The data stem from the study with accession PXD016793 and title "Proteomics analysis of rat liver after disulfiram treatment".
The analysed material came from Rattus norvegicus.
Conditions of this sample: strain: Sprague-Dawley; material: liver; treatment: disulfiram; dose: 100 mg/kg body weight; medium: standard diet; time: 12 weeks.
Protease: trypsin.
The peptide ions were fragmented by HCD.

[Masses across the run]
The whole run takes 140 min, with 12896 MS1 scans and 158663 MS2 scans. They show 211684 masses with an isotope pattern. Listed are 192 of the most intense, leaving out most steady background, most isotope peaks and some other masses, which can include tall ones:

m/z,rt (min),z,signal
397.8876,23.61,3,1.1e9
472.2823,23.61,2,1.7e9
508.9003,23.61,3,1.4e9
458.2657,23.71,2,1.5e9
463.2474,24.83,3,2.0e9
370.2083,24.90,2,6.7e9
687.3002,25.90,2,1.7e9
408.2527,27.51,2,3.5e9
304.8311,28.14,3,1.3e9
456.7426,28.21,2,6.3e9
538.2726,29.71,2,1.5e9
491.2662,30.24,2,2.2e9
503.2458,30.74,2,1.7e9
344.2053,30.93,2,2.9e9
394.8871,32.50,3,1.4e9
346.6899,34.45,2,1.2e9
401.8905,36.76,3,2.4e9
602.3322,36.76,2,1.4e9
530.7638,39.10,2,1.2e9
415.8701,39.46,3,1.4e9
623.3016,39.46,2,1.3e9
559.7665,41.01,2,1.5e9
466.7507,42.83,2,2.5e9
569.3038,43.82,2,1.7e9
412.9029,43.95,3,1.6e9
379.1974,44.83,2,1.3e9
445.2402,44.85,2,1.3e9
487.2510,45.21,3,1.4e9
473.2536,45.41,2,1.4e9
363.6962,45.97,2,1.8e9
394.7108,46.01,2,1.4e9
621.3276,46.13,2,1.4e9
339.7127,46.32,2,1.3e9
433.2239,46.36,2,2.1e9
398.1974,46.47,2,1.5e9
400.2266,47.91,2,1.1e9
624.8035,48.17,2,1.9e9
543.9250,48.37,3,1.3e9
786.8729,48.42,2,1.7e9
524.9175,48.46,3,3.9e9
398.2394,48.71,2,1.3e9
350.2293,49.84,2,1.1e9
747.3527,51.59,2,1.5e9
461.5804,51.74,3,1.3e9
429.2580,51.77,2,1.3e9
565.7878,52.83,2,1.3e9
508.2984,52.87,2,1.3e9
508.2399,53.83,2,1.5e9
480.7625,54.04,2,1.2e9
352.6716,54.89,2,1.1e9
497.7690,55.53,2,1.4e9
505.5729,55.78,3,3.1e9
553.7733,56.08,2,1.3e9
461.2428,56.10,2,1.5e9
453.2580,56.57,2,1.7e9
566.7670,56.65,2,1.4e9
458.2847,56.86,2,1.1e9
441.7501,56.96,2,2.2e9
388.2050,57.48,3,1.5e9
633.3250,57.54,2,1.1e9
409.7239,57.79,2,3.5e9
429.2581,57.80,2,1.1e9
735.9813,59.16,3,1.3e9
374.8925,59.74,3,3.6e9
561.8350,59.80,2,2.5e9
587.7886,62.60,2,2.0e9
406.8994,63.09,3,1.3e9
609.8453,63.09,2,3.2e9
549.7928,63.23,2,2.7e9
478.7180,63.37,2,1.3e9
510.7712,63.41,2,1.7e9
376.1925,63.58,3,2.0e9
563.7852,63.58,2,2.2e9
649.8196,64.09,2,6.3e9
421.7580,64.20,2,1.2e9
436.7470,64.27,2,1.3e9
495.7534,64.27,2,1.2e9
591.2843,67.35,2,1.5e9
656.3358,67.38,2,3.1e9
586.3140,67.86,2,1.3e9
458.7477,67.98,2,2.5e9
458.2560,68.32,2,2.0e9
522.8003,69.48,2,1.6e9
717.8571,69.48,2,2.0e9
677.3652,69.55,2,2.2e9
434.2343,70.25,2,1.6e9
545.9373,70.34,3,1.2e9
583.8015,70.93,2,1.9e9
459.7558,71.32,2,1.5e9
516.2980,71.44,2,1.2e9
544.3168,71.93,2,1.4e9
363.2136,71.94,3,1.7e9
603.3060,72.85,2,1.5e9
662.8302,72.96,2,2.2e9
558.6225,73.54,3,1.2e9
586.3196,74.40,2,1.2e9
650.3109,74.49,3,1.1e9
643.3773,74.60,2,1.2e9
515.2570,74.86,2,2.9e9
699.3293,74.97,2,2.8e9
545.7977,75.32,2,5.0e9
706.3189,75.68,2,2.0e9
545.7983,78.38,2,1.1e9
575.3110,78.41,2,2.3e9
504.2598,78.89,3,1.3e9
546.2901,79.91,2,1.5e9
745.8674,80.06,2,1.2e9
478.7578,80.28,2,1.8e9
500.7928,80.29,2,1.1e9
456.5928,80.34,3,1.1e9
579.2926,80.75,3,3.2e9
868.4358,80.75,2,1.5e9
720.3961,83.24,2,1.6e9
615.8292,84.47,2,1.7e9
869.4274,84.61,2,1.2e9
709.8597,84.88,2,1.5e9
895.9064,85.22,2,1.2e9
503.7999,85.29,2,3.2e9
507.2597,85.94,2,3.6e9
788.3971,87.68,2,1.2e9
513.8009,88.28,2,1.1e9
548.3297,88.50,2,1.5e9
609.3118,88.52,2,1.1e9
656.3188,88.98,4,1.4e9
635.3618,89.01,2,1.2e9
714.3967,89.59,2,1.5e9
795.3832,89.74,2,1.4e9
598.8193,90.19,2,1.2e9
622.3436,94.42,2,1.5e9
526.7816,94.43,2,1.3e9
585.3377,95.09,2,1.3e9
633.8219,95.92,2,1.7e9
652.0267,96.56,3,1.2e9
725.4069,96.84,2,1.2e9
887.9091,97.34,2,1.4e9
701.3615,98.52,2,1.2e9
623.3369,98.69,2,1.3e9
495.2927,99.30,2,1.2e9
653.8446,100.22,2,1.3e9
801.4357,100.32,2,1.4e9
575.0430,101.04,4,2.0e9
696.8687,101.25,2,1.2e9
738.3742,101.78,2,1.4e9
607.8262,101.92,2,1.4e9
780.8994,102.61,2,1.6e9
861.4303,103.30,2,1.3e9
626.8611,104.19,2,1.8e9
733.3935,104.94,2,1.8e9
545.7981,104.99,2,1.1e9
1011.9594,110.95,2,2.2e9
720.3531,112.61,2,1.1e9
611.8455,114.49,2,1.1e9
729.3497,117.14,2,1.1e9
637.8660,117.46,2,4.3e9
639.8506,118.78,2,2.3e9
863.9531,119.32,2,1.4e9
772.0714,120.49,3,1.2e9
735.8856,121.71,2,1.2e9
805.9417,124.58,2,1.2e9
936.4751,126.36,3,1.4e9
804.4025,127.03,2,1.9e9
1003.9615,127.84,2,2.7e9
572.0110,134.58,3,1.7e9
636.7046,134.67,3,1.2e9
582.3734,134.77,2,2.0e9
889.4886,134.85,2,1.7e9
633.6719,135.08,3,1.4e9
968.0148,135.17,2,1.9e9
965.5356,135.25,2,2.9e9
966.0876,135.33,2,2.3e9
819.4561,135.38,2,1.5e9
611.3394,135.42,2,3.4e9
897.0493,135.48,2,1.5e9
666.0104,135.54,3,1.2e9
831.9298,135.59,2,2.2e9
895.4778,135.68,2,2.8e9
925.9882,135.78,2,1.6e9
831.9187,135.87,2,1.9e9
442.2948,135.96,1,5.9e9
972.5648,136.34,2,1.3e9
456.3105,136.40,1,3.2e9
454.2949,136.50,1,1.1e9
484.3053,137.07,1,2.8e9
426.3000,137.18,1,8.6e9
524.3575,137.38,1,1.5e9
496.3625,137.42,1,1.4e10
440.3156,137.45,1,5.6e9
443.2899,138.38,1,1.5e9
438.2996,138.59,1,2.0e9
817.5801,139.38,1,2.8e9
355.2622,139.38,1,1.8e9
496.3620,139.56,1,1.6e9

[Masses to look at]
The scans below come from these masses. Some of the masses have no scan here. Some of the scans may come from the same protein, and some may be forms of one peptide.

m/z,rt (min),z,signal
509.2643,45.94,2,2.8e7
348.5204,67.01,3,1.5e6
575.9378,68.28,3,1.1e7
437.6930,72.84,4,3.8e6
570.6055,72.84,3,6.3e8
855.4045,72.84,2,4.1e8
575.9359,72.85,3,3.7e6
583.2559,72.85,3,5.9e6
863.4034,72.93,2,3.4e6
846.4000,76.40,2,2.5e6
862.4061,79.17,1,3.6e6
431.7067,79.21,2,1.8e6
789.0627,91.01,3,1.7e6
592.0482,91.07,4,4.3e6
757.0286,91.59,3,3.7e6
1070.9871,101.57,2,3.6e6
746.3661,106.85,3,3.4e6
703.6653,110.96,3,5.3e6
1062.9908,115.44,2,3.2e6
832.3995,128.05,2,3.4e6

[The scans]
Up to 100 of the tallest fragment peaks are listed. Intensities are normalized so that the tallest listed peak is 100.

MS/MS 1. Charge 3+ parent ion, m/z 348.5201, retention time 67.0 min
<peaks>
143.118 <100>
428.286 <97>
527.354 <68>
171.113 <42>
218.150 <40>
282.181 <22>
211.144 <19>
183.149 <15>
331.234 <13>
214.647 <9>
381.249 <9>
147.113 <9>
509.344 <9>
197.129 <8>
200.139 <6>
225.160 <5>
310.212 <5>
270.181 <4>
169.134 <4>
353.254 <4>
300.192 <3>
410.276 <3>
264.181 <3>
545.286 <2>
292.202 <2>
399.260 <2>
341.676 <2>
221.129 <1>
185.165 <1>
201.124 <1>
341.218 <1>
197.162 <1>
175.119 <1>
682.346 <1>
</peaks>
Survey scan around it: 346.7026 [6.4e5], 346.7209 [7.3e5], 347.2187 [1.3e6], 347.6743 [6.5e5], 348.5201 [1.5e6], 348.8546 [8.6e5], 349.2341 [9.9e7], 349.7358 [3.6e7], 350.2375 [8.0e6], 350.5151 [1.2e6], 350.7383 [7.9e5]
Peak annotations: 175.12: y1, 545.29: y4, 682.35: y5, 341.68: y5(2+), 221.13: a2
Best match: TFLHC[Carbamidomethyl]LPR
ID confidence: 40%
From: Ornithine transcarbamylase, mitochondrial (Otc, P00481), if the peptide is right

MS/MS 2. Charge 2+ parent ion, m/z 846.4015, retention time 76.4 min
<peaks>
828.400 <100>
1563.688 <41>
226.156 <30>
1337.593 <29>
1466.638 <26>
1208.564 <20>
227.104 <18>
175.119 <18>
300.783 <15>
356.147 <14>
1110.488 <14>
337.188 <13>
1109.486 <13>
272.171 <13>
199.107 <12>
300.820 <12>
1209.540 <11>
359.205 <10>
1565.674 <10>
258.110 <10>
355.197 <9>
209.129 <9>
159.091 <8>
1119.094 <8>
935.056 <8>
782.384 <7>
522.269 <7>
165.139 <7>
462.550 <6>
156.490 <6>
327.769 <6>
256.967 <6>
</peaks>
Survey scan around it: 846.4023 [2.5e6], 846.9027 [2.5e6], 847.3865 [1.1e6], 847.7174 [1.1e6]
Peak annotations: 175.12: y1, 272.17: y2, 359.21: y3, 522.27: y4, 1109.49: y9, 1208.56: y10, 1337.59: y11, 1466.64: y12, 1563.69: y13, 226.16: b2, 355.20: b3, 209.13: b2-NH3, 337.19: b3-H2O, 199.11: internal-PE-CO, 227.10: internal-PE, 356.15: internal-PEE, 1110.49: y9 isotope
Best match: KPEEVD[Dehydrated]DEVFYSPR
ID confidence: 35%
Next best: KPEEVDD[Dehydrated]EVFYSPR (prob. 35%); KPEEVDDE[Dehydrated]VFYSPR (prob. 10%)
Too few site-determining ions to place the modification firmly.
From: Ornithine transcarbamylase, mitochondrial (Otc, P00481)

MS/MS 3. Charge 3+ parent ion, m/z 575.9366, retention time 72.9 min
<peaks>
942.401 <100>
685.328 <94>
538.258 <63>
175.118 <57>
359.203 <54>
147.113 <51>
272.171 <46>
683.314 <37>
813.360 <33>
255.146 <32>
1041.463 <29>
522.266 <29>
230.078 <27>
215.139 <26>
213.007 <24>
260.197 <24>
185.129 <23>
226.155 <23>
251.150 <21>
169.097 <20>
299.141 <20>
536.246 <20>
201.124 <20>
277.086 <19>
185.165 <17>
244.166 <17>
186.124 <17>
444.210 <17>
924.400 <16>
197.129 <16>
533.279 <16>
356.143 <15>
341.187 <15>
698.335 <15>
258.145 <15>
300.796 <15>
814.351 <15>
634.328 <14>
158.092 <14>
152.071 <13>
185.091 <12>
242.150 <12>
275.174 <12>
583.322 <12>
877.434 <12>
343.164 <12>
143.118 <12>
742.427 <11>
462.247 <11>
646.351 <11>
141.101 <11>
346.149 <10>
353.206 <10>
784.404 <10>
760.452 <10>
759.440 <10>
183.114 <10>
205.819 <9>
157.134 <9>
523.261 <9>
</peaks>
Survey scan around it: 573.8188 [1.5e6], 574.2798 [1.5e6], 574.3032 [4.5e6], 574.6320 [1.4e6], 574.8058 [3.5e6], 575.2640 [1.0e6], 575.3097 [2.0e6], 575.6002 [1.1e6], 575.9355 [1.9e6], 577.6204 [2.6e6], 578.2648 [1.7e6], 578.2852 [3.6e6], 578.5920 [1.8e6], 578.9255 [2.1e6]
Peak annotations: nothing assigned
Best match: unassigned

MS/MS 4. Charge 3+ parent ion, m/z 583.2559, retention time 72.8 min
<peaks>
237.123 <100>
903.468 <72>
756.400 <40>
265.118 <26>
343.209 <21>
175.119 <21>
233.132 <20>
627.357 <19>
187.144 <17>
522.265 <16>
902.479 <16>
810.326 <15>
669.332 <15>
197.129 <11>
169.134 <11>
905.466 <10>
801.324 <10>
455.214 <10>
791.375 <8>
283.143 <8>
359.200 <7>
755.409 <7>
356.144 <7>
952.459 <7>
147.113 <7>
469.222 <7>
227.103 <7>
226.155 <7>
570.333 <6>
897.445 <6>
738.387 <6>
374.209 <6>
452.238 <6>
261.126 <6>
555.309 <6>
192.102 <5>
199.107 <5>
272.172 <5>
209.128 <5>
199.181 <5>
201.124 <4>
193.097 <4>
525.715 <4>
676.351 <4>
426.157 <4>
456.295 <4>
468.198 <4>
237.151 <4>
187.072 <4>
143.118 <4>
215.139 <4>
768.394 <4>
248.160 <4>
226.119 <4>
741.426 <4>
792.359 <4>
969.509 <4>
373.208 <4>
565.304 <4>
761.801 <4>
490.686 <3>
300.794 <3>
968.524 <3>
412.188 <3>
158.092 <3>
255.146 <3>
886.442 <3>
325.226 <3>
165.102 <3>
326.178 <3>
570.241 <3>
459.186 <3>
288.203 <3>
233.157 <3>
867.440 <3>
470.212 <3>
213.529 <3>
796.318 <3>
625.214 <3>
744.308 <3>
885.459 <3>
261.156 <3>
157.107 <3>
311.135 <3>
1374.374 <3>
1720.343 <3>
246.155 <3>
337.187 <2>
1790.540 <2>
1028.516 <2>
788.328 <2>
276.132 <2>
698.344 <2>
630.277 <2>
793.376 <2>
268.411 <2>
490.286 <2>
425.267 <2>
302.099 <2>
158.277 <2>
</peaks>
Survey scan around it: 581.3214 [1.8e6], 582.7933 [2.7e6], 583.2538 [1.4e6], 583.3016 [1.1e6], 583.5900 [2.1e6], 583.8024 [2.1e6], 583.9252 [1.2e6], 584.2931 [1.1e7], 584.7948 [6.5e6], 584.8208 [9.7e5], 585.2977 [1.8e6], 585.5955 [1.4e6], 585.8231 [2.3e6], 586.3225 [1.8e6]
Peak annotations: 175.12: y1, 272.17: y2, 359.20: y3, 522.27: y4, 669.33: y5, 768.39: y6, 897.45: y7, 525.72: y8(2+), 761.80: y12(2+), 810.33: y13(2+), 226.16: b2, 698.34: b6, 426.16: b7(2+), 490.69: b8(2+), 157.11: y1-H2O, 158.09: y1-NH3, 255.15: y2-NH3, 801.32: y13-H2O(2+), 209.13: b2-NH3, 337.19: b3-H2O, 565.30: b5-H2O
Best match: KPEEVDDEVFYSPR + a calcium ion in place of two protons (+37.947 Da) (site open)
ID confidence: 90%
From: Ornithine transcarbamylase, mitochondrial (Otc, P00481)

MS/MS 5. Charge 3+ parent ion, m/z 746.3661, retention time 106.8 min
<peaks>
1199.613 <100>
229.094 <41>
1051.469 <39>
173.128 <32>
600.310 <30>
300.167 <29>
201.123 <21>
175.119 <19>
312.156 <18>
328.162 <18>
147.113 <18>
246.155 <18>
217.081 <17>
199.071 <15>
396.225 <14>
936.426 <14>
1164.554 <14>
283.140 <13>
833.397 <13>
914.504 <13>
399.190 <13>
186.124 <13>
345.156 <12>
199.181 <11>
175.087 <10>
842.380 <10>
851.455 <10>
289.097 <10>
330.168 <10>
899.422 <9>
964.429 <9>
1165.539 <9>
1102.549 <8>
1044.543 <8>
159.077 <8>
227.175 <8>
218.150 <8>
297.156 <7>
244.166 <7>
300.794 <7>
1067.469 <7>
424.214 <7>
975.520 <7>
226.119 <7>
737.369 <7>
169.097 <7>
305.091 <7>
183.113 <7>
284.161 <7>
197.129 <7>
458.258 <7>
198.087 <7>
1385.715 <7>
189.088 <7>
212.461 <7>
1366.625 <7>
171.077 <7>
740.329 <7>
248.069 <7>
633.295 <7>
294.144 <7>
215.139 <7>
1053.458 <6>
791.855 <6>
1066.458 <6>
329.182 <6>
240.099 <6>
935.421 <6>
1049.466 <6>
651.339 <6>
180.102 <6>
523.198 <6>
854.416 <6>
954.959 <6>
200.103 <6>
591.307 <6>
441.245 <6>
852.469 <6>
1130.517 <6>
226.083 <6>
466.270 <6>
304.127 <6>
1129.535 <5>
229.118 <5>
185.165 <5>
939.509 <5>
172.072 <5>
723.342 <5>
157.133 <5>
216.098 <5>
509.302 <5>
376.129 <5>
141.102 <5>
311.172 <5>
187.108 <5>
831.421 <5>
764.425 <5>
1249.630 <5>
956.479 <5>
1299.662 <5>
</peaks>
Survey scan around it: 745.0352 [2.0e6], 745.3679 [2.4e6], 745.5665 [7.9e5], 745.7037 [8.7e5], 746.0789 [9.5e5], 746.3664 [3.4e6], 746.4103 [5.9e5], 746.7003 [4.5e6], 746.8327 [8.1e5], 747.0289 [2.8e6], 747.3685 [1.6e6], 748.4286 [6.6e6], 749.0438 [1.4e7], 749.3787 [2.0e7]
Peak annotations: 147.11: y1, 833.40: y7, 964.43: y8, 1051.47: y9, 1164.55: y10, 1366.63: y11, 791.86: y13(2+), 842.38: y14(2+), 229.09: b3, 328.16: b4, 441.25: b5, 424.21: b5-NH3, 854.42: b9-NH3, 300.17: a4
Best match: GGNVLITDTW[Oxidation]ISMGQEDEKK
ID confidence: 90%
From: Ornithine transcarbamylase, mitochondrial (Otc, P00481)
Likely interfering peptide: ESISC[Carbamidomethyl]GAFSVPGGHSLYLEAR/3 at m/z 746.36, with 175.12: y1, 217.08: b2, 246.16: y2, 330.17: b3, 764.43: y6, 851.46: y7, 1199.61: y11, 1385.72: y13

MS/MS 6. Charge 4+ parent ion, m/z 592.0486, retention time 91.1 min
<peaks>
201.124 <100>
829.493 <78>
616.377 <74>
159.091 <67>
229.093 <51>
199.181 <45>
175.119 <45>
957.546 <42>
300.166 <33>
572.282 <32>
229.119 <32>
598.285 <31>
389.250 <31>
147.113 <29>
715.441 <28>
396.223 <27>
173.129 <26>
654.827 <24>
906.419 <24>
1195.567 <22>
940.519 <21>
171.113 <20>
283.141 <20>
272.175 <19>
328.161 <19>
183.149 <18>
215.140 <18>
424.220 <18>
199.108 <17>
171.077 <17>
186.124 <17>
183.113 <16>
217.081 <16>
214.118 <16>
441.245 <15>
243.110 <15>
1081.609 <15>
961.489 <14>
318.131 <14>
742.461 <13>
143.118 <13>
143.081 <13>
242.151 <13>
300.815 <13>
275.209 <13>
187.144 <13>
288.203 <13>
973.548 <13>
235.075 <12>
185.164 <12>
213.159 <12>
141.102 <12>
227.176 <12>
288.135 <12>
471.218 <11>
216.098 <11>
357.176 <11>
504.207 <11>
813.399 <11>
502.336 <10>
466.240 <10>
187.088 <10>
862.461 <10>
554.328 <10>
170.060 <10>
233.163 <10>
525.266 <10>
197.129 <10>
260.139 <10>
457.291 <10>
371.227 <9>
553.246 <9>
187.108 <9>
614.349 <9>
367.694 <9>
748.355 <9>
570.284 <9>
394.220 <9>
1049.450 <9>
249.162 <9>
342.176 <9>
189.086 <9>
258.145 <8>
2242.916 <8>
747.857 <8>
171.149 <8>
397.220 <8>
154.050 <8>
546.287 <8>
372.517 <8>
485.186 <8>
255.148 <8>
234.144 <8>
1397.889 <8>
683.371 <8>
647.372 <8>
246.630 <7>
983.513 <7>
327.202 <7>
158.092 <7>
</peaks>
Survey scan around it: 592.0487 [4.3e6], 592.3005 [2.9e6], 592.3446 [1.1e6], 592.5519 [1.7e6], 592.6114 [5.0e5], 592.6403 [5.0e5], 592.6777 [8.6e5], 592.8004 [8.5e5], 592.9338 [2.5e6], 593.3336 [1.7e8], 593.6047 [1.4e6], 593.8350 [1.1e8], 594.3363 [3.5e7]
Compared with scan 5, this peptide measures about 128.09 Da heavier. Shared peaks include that scan's b3, b4, b5 and y1. Moved by the same mass, divided by the ion's charge: that scan's y7 to 961.49 (y8 here), y14(2+) to 906.42 (y15(2+) here).
Peak annotations: 147.11: y1, 275.21: y2, 647.37: y5, 961.49: y8, 1195.57: y10, 598.29: y10(2+), 654.83: y11(2+), 906.42: y15(2+), 229.09: b3, 328.16: b4, 441.25: b5, 554.33: b6, 424.22: b5-NH3, 300.17: a4, 318.13: internal-TDT, 327.20: internal-NVL, 504.21: internal-TDTW, 159.09: W immonium
Best match: GGNVLITDTWISM[Oxidation]GQEDEKKK
ID confidence: 99%
From: Ornithine transcarbamylase, mitochondrial (Otc, P00481)

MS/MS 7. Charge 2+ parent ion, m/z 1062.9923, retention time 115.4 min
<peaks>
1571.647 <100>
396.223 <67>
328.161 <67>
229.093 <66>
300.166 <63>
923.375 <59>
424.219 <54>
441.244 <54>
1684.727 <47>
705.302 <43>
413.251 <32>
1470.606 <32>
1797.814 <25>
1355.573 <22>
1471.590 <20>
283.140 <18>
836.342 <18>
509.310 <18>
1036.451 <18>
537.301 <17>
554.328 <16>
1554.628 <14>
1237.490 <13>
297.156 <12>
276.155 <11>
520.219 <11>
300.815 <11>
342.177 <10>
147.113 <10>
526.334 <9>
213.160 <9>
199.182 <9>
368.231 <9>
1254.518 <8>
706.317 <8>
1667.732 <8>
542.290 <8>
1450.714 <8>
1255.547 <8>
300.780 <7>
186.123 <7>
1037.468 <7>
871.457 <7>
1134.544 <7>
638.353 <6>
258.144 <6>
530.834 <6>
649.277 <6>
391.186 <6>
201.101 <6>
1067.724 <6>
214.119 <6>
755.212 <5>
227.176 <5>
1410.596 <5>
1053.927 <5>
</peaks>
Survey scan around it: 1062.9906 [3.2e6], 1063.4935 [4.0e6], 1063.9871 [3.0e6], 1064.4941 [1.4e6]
Relative to scan 5, the neutral mass is about 112.11 Da lighter. The peaks in common include that scan's b3, b4, b5 and y1. Moved by the same mass: scan 5's y11 to 1254.52 (y10 here).
Peak annotations: 147.11: y1, 276.16: y2, 391.19: y3, 520.22: y4, 705.30: y6, 836.34: y7, 923.38: y8, 1036.45: y9, 1254.52: y10, 1355.57: y11, 1470.61: y12, 1571.65: y13, 1684.73: y14, 1797.81: y15, 229.09: b3, 328.16: b4, 441.24: b5, 554.33: b6, 871.46: b9, 258.14: y2-H2O, 1237.49: y10-NH3, 1554.63: y13-NH3, 424.22: b5-NH3, 537.30: b6-NH3, 638.35: b7-NH3, 201.10: a3, 300.17: a4, 413.25: a5, 526.33: a6, 186.12: internal-NV-CO, 199.18: internal-LI-CO, 213.16: internal-VL, 214.12: internal-NV, 227.18: internal-LI
Best match: GGNVLITDTW[Dioxidation]ISMGQEDEK
ID confidence: 90%
From: Ornithine transcarbamylase, mitochondrial (Otc, P00481)

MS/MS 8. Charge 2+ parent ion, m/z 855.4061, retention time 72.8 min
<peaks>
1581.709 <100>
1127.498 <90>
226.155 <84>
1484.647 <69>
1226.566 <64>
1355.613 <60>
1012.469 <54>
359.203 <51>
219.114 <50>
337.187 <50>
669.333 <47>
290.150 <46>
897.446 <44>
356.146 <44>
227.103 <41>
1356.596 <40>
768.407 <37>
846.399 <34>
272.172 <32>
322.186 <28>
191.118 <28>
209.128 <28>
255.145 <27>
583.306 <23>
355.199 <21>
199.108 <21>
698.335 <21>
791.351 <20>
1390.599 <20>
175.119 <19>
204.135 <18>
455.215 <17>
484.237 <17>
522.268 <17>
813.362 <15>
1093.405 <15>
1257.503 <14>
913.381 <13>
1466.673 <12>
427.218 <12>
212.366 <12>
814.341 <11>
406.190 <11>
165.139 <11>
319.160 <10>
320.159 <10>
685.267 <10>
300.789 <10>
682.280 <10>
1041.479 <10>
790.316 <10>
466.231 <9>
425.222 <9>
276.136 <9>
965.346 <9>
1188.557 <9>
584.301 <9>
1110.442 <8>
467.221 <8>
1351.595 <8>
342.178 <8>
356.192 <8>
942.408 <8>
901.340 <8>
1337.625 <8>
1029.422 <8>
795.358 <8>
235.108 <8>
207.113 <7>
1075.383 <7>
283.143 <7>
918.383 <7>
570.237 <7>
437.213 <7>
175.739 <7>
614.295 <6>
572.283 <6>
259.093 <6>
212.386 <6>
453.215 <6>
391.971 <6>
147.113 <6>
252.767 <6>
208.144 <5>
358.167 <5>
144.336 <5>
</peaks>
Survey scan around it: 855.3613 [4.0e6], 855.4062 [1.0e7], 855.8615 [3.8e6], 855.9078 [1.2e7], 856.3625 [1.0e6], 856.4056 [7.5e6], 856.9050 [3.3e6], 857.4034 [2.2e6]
Relative to scan 4, this peptide measures about 37.95 Da lighter. Recurring here: scan 4's b6, y1, y2, y3, y4, y5, y6 and y7. Moved by the same mass, divided by the ion's charge: that scan's y13(2+) to 791.35.
Peak annotations: 175.12: y1, 272.17: y2, 359.20: y3, 522.27: y4, 669.33: y5, 768.41: y6, 897.45: y7, 1012.47: y8, 1127.50: y9, 1226.57: y10, 1355.61: y11, 1484.65: y12, 1581.71: y13, 791.35: y13(2+), 226.16: b2, 355.20: b3, 484.24: b4, 583.31: b5, 698.34: b6, 813.36: b7, 942.41: b8, 1041.48: b9, 1188.56: b10, 1351.60: b11, 255.15: y2-NH3, 342.18: y3-NH3, 208.14: b2-H2O, 209.13: b2-NH3, 337.19: b3-H2O, 466.23: b4-H2O, 467.22: b4-NH3, 795.36: b7-H2O, 846.40: precursor-H2O(2+), 199.11: internal-PE-CO, 227.10: internal-PE, 259.09: internal-EE, 356.15: internal-PEE, 455.22: internal-PEEV, 570.24: internal-PEEVD, 685.27: internal-PEEVDD
Best match: KPEEVDDEVFYSPR
ID confidence: 99%
From: Ornithine transcarbamylase, mitochondrial (Otc, P00481)

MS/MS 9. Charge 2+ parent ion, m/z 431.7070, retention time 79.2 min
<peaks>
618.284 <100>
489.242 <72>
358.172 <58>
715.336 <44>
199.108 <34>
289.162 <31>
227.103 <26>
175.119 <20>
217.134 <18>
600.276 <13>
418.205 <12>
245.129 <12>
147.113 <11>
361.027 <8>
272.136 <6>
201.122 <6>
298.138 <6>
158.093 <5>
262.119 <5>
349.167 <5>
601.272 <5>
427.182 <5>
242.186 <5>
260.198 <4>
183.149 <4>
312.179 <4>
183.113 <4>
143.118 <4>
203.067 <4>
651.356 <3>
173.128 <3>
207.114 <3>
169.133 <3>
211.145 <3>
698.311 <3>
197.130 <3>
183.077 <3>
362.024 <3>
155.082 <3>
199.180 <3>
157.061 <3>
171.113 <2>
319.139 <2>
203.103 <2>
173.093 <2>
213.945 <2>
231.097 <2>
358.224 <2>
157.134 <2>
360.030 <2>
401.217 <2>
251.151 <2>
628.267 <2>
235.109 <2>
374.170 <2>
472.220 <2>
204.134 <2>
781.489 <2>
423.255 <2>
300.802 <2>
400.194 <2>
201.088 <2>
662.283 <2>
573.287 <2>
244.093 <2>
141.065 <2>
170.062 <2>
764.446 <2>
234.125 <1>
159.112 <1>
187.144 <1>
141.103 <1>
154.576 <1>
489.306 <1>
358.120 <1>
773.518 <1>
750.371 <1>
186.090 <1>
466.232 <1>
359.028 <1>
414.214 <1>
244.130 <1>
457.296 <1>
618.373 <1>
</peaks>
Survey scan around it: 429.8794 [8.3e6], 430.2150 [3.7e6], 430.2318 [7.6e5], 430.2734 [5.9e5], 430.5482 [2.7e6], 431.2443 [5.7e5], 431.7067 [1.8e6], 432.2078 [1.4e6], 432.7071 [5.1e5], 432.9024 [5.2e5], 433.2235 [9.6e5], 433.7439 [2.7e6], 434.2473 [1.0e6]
Peak annotations: 175.12: y1, 289.16: y2, 418.21: y3, 489.24: y4, 618.28: y5, 715.34: y6, 358.17: y6(2+), 245.13: b2, 374.17: b3, 158.09: y1-NH3, 272.14: y2-NH3, 400.19: y3-H2O, 600.28: y5-H2O, 698.31: y6-NH3, 349.17: y6-H2O(2+), 217.13: a2, 173.09: internal-EA-CO, 183.08: internal-EA-H2O, 199.11: internal-PE-CO, 201.09: internal-EA, 227.10: internal-PE, 244.09: internal-EN, 298.14: internal-PEA, 427.18: internal-PEAE
Best match: FPEAENR
ID confidence: 99%
From: Ornithine transcarbamylase, mitochondrial (Otc, P00481)

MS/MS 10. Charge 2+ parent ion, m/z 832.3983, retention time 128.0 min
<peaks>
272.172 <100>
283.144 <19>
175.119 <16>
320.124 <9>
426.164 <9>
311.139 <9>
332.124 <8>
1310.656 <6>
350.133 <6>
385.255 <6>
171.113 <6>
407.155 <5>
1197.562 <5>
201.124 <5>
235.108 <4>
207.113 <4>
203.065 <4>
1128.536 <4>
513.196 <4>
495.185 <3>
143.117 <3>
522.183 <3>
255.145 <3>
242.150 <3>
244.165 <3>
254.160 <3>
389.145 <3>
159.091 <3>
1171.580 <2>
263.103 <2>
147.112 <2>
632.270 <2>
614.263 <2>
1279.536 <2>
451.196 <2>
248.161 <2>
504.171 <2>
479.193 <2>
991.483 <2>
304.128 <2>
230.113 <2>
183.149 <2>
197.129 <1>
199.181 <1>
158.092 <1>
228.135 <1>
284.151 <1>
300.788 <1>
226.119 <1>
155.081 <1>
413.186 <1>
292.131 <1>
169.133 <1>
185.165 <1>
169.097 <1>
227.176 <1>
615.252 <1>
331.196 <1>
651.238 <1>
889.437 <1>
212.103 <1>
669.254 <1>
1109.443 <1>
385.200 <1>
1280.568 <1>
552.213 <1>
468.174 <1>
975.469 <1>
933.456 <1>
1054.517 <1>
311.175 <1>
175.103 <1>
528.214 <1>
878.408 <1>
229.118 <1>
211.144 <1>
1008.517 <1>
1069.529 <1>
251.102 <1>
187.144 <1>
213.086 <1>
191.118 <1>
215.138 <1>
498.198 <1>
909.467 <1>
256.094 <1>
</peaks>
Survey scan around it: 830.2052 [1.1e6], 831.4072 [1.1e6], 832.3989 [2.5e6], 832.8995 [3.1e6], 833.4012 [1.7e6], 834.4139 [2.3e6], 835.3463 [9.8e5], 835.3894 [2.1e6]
Peak annotations: 175.12: y1, 272.17: y2, 385.26: y3, 933.46: y7, 171.11: b2, 242.15: b3, 878.41: b8, 991.48: b9, 1128.54: b10, 1279.54: b11, 158.09: y1-NH3, 254.16: y2-H2O, 255.15: y2-NH3, 311.18: b4-H2O, 143.12: a2, 183.15: internal-LP-CO, 203.07: internal-SD, 211.14: internal-LP, 212.10: internal-AAS-H2O, 230.11: internal-AAS, 389.15: internal-SDW, 159.09: W immonium
Best match: VAASDWTFLHC[Trioxidation]LPR
ID confidence: 90%
From: Ornithine transcarbamylase, mitochondrial (Otc, P00481)

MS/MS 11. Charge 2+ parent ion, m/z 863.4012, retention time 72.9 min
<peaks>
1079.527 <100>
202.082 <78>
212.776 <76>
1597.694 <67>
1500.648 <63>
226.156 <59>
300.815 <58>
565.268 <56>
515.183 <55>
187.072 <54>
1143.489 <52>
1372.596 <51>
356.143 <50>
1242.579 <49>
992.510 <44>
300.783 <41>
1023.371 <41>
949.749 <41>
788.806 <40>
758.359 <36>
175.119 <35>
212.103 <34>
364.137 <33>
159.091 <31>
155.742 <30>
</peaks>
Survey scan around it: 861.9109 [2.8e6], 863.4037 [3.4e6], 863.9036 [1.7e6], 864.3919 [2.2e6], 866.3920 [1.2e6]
Peak annotations: 175.12: y1, 1143.49: y9, 1242.58: y10, 1500.65: y12, 1597.69: y13, 226.16: b2, 356.14: internal-PEE
Best match: KPEEVDDEVFYSP[Oxidation]R
ID confidence: 35%
From: Ornithine transcarbamylase, mitochondrial (Otc, P00481), if the peptide is right

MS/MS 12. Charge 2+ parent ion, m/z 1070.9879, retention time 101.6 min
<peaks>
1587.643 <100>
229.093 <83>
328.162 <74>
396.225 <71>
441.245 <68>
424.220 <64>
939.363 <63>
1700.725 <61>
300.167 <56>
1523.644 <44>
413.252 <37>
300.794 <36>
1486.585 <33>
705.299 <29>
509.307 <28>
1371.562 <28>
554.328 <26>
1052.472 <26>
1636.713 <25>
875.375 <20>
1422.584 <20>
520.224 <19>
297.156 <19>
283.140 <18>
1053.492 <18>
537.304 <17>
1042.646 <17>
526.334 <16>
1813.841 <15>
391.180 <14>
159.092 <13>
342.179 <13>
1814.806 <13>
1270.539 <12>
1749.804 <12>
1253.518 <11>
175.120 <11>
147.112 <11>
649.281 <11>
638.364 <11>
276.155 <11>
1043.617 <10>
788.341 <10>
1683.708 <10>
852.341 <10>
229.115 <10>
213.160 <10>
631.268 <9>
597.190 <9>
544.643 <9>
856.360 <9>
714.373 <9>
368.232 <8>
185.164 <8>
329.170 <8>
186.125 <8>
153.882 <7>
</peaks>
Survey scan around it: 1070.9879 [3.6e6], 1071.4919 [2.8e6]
Against scan 7, the neutral mass is about 15.99 Da heavier. Shared peaks include that scan's b4, b5, b6, y1, y2, y3, y4 and y6. Shifted by that mass: scan 7's y7 to 852.34, y8 to 939.36, y11 to 1371.56, y12 to 1486.59, y13 to 1587.64.
Peak annotations: 147.11: y1, 276.16: y2, 391.18: y3, 520.22: y4, 705.30: y6, 852.34: y7, 939.36: y8, 1052.47: y9, 1270.54: y10, 1371.56: y11, 1486.59: y12, 1587.64: y13, 1700.73: y14, 1813.84: y15, 229.09: b3, 328.16: b4, 441.25: b5, 554.33: b6, 788.34: y7-CH4SO, 875.38: y8-CH4SO, 1253.52: y10-NH3, 1523.64: y13-CH4SO, 1683.71: y14-NH3, 1749.80: y15-CH4SO, 424.22: b5-NH3, 537.30: b6-NH3, 300.17: a4, 413.25: a5, 526.33: a6, 185.16: internal-VL-CO, 213.16: internal-VL, 159.09: W immonium
Best match: GGNVLITDTW[Dioxidation]ISM[Oxidation]GQEDEK
ID confidence: 90%
From: Ornithine transcarbamylase, mitochondrial (Otc, P00481)

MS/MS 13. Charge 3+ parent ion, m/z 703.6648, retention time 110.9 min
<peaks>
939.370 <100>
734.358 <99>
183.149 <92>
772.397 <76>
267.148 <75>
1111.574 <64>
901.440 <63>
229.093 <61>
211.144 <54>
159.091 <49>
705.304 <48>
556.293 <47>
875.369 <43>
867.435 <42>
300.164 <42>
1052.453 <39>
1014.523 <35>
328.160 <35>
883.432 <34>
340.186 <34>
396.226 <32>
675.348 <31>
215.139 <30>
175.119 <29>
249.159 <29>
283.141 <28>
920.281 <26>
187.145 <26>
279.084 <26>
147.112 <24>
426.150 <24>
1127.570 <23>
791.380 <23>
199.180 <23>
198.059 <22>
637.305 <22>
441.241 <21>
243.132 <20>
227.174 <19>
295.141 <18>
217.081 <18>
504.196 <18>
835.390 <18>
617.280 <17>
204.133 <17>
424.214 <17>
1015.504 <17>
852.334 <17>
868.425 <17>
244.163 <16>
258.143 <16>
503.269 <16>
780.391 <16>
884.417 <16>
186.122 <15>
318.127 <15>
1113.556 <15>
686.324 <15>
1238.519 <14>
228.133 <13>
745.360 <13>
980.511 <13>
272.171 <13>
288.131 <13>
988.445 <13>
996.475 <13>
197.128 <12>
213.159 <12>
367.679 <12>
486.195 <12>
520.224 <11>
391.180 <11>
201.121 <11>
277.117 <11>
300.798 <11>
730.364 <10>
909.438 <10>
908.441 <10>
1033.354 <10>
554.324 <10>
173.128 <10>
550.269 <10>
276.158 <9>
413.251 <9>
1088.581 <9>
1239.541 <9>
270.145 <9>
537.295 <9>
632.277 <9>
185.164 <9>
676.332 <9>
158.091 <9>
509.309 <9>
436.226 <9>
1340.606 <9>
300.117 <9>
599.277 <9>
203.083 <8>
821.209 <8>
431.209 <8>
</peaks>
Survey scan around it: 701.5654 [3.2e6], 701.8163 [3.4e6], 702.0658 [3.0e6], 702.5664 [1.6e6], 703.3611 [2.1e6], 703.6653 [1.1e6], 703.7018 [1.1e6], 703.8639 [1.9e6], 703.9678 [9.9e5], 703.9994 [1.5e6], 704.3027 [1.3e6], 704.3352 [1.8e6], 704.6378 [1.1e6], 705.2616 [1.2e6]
Relative to scan 12, the neutral mass is about 31.99 Da lighter. The peaks in common include that scan's y1, y2, y3, y4, y6, y7, y8 and y9.
Peak annotations: 147.11: y1, 276.16: y2, 391.18: y3, 520.22: y4, 705.30: y6, 852.33: y7, 939.37: y8, 1052.45: y9, 1238.52: y10, 229.09: b3, 328.16: b4, 441.24: b5, 554.32: b6, 258.14: y2-H2O, 875.37: y8-CH4SO, 424.21: b5-NH3, 537.30: b6-NH3, 300.16: a4, 413.25: a5, 300.12: internal-TDT-H2O, 318.13: internal-TDT, 431.21: internal-ITDT, 159.09: W immonium
Best match: GGNVLITDTWISM[Oxidation]GQEDEK
ID confidence: 99%
From: Ornithine transcarbamylase, mitochondrial (Otc, P00481)

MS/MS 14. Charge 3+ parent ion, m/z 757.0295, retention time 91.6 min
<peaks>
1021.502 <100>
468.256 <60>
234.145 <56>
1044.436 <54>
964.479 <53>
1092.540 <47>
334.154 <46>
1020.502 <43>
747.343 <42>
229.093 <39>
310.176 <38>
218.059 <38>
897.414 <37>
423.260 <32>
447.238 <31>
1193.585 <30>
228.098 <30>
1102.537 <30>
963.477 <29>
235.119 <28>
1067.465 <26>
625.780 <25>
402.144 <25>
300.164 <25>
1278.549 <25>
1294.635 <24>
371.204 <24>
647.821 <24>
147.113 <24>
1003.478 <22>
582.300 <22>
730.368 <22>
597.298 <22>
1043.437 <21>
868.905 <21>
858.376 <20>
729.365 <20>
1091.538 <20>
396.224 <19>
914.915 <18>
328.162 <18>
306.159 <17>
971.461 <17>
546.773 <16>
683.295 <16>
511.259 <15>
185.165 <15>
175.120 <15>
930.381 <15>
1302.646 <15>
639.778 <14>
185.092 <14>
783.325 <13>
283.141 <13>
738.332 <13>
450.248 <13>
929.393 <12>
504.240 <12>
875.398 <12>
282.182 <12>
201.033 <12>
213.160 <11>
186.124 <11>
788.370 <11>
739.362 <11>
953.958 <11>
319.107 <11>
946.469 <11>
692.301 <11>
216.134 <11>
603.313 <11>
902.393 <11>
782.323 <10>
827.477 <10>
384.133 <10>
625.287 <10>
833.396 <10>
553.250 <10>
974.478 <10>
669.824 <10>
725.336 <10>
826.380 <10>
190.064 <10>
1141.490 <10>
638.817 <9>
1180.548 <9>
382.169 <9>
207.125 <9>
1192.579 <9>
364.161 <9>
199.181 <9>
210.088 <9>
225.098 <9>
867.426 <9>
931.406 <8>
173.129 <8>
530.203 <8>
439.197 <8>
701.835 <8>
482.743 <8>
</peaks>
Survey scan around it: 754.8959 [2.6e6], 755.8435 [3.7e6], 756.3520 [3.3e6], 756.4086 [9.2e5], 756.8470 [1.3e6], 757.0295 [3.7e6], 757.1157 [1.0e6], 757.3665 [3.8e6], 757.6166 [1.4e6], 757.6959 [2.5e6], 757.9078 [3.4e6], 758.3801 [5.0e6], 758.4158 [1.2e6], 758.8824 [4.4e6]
Peak annotations: 147.11: y1, 833.40: y7, 1067.47: y9, 1180.55: y10, 858.38: y14(2+), 914.92: y15(2+), 971.46: y16(2+), 229.09: b3, 328.16: b4, 826.38: y14-CH4SO(2+), 300.16: a4
Best match: GGNVLITDTW[Dioxidation]ISM[Oxidation]GQEDEKK
ID confidence: 35%
From: Ornithine transcarbamylase, mitochondrial (Otc, P00481), if the peptide is right

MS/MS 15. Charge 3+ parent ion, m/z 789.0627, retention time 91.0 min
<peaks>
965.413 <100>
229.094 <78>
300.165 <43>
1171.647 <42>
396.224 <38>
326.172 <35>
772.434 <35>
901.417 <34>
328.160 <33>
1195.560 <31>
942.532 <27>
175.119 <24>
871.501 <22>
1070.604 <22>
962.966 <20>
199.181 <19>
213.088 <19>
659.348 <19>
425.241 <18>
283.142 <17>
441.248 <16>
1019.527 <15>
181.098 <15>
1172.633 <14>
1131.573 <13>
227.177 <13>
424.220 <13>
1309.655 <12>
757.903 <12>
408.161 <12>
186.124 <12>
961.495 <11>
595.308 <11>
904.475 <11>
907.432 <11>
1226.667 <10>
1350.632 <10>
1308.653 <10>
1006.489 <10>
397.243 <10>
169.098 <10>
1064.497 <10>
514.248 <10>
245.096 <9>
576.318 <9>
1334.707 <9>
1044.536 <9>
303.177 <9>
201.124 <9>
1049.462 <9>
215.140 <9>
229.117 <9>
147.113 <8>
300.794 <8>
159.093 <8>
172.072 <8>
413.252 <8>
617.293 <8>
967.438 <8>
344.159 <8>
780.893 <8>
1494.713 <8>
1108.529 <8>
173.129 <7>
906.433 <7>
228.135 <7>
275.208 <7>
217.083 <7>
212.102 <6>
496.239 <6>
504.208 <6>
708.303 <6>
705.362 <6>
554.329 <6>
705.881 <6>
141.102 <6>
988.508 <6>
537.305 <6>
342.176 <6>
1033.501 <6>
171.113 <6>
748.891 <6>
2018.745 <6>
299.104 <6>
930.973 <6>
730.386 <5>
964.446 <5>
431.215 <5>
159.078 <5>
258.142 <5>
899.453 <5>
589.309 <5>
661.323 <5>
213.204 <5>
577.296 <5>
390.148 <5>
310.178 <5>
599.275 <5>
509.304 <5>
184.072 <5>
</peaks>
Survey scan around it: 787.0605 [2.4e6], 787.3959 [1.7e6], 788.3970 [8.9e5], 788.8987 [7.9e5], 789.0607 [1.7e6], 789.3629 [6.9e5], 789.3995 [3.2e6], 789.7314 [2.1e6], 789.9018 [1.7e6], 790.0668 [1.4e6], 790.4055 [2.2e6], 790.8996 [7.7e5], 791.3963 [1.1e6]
The same neutral mass as scan 6, in a different charge state and at about the same time. The peaks in common include that scan's b4, b5, b6, y1, y2, y8, y10 and y15(2+).
Peak annotations: 147.11: y1, 275.21: y2, 904.48: y7, 961.50: y8, 1108.53: y9, 1195.56: y10, 1308.65: y11, 1494.71: y12, 906.43: y15(2+), 962.97: y16(2+), 229.09: b3, 328.16: b4, 441.25: b5, 554.33: b6, 1044.54: y9-CH4SO, 930.97: y16-CH4SO(2+), 424.22: b5-NH3, 537.31: b6-NH3, 300.17: a4, 413.25: a5, 431.22: internal-ITDT, 504.21: internal-TDTW, 159.09: W immonium, 1309.66: y11 isotope
Best match: GGNVLITDTWISM[Oxidation]GQEDEKKK
ID confidence: 99%
From: Ornithine transcarbamylase, mitochondrial (Otc, P00481)
Likely interfering peptide: M[Oxidation]PYTQAVINEIQR/2 at m/z 789.90, with 175.12: y1, 245.10: b2, 303.18: y2, 408.16: b3, 659.35: y5, 708.30: b6, 772.43: y6, 871.50: y7, 942.53: y8, 1171.65: y10, 1334.71: y11

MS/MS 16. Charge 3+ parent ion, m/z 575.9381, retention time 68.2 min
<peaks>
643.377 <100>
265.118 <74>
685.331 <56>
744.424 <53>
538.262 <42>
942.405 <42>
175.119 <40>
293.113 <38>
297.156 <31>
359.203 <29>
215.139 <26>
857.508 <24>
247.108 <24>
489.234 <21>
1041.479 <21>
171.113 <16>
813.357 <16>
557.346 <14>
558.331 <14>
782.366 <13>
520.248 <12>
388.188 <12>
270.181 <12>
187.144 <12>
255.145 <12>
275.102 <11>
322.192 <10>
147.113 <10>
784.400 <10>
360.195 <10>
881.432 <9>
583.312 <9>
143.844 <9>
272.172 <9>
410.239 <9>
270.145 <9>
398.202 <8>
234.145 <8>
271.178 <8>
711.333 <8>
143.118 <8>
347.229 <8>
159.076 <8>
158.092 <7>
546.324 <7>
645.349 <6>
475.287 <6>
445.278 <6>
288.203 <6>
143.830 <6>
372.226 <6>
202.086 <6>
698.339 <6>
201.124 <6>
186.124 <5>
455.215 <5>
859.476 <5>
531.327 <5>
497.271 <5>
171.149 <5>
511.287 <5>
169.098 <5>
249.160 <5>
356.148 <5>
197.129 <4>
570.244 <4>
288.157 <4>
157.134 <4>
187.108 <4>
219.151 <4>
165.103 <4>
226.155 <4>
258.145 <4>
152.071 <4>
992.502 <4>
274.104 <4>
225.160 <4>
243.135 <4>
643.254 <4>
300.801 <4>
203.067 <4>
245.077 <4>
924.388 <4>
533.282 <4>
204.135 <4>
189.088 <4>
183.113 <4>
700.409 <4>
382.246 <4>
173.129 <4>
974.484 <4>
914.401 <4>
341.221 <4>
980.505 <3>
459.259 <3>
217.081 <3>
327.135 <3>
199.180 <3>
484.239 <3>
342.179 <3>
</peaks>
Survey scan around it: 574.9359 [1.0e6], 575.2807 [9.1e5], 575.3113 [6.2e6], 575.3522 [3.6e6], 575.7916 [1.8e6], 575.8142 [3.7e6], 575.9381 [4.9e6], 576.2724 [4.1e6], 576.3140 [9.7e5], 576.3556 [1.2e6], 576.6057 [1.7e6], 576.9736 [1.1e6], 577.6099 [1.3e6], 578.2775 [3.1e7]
Peak annotations: nothing assigned
Best match: no confident match

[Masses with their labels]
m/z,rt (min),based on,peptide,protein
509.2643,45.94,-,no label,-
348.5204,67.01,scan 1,TFLHC[Carbamidomethyl]LPR (only a guess),"Otc, if the peptide is right"
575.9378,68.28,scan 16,no label,-
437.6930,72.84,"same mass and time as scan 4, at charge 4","KPEEVDDEVFYSPR and a calcium ion in place of two protons (+37.947 Da), position not fixed by the fragments",Otc
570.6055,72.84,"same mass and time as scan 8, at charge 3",KPEEVDDEVFYSPR,Otc
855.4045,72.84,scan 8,KPEEVDDEVFYSPR,Otc
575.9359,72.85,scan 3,no label,-
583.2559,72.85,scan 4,KPEEVDDEVFYSPR + a calcium ion in place of two protons (+37.947 Da) (site open),Otc
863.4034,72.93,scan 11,KPEEVDDEVFYSP[Oxidation]R (only a guess),"Otc, if the peptide is right"
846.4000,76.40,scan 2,KPEEVD[Dehydrated]DEVFYSPR (site uncertain),Otc
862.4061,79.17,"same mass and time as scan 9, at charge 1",FPEAENR,Otc
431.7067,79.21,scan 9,FPEAENR,Otc
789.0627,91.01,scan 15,GGNVLITDTWISM[Oxidation]GQEDEKKK,Otc
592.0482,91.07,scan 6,GGNVLITDTWISM[Oxidation]GQEDEKKK,Otc
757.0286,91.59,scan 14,GGNVLITDTW[Dioxidation]ISM[Oxidation]GQEDEKK (only a guess),"Otc, if the peptide is right"
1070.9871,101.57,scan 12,GGNVLITDTW[Dioxidation]ISM[Oxidation]GQEDEK,Otc
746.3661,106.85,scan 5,GGNVLITDTW[Oxidation]ISMGQEDEKK,Otc
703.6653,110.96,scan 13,GGNVLITDTWISM[Oxidation]GQEDEK,Otc
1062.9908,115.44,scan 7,GGNVLITDTW[Dioxidation]ISMGQEDEK,Otc
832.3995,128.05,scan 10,VAASDWTFLHC[Trioxidation]LPR,Otc

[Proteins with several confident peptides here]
- Scans 2, 4, 5, 6, 7, 8, 9, 10, 12, 13 and 15: 6 peptides of Ornithine transcarbamylase, mitochondrial (Otc, P00481). These scans cover residues 256-276, 293-320 and 324-330 of its 354 residues. Scans 1, 11 and 14 may belong here too.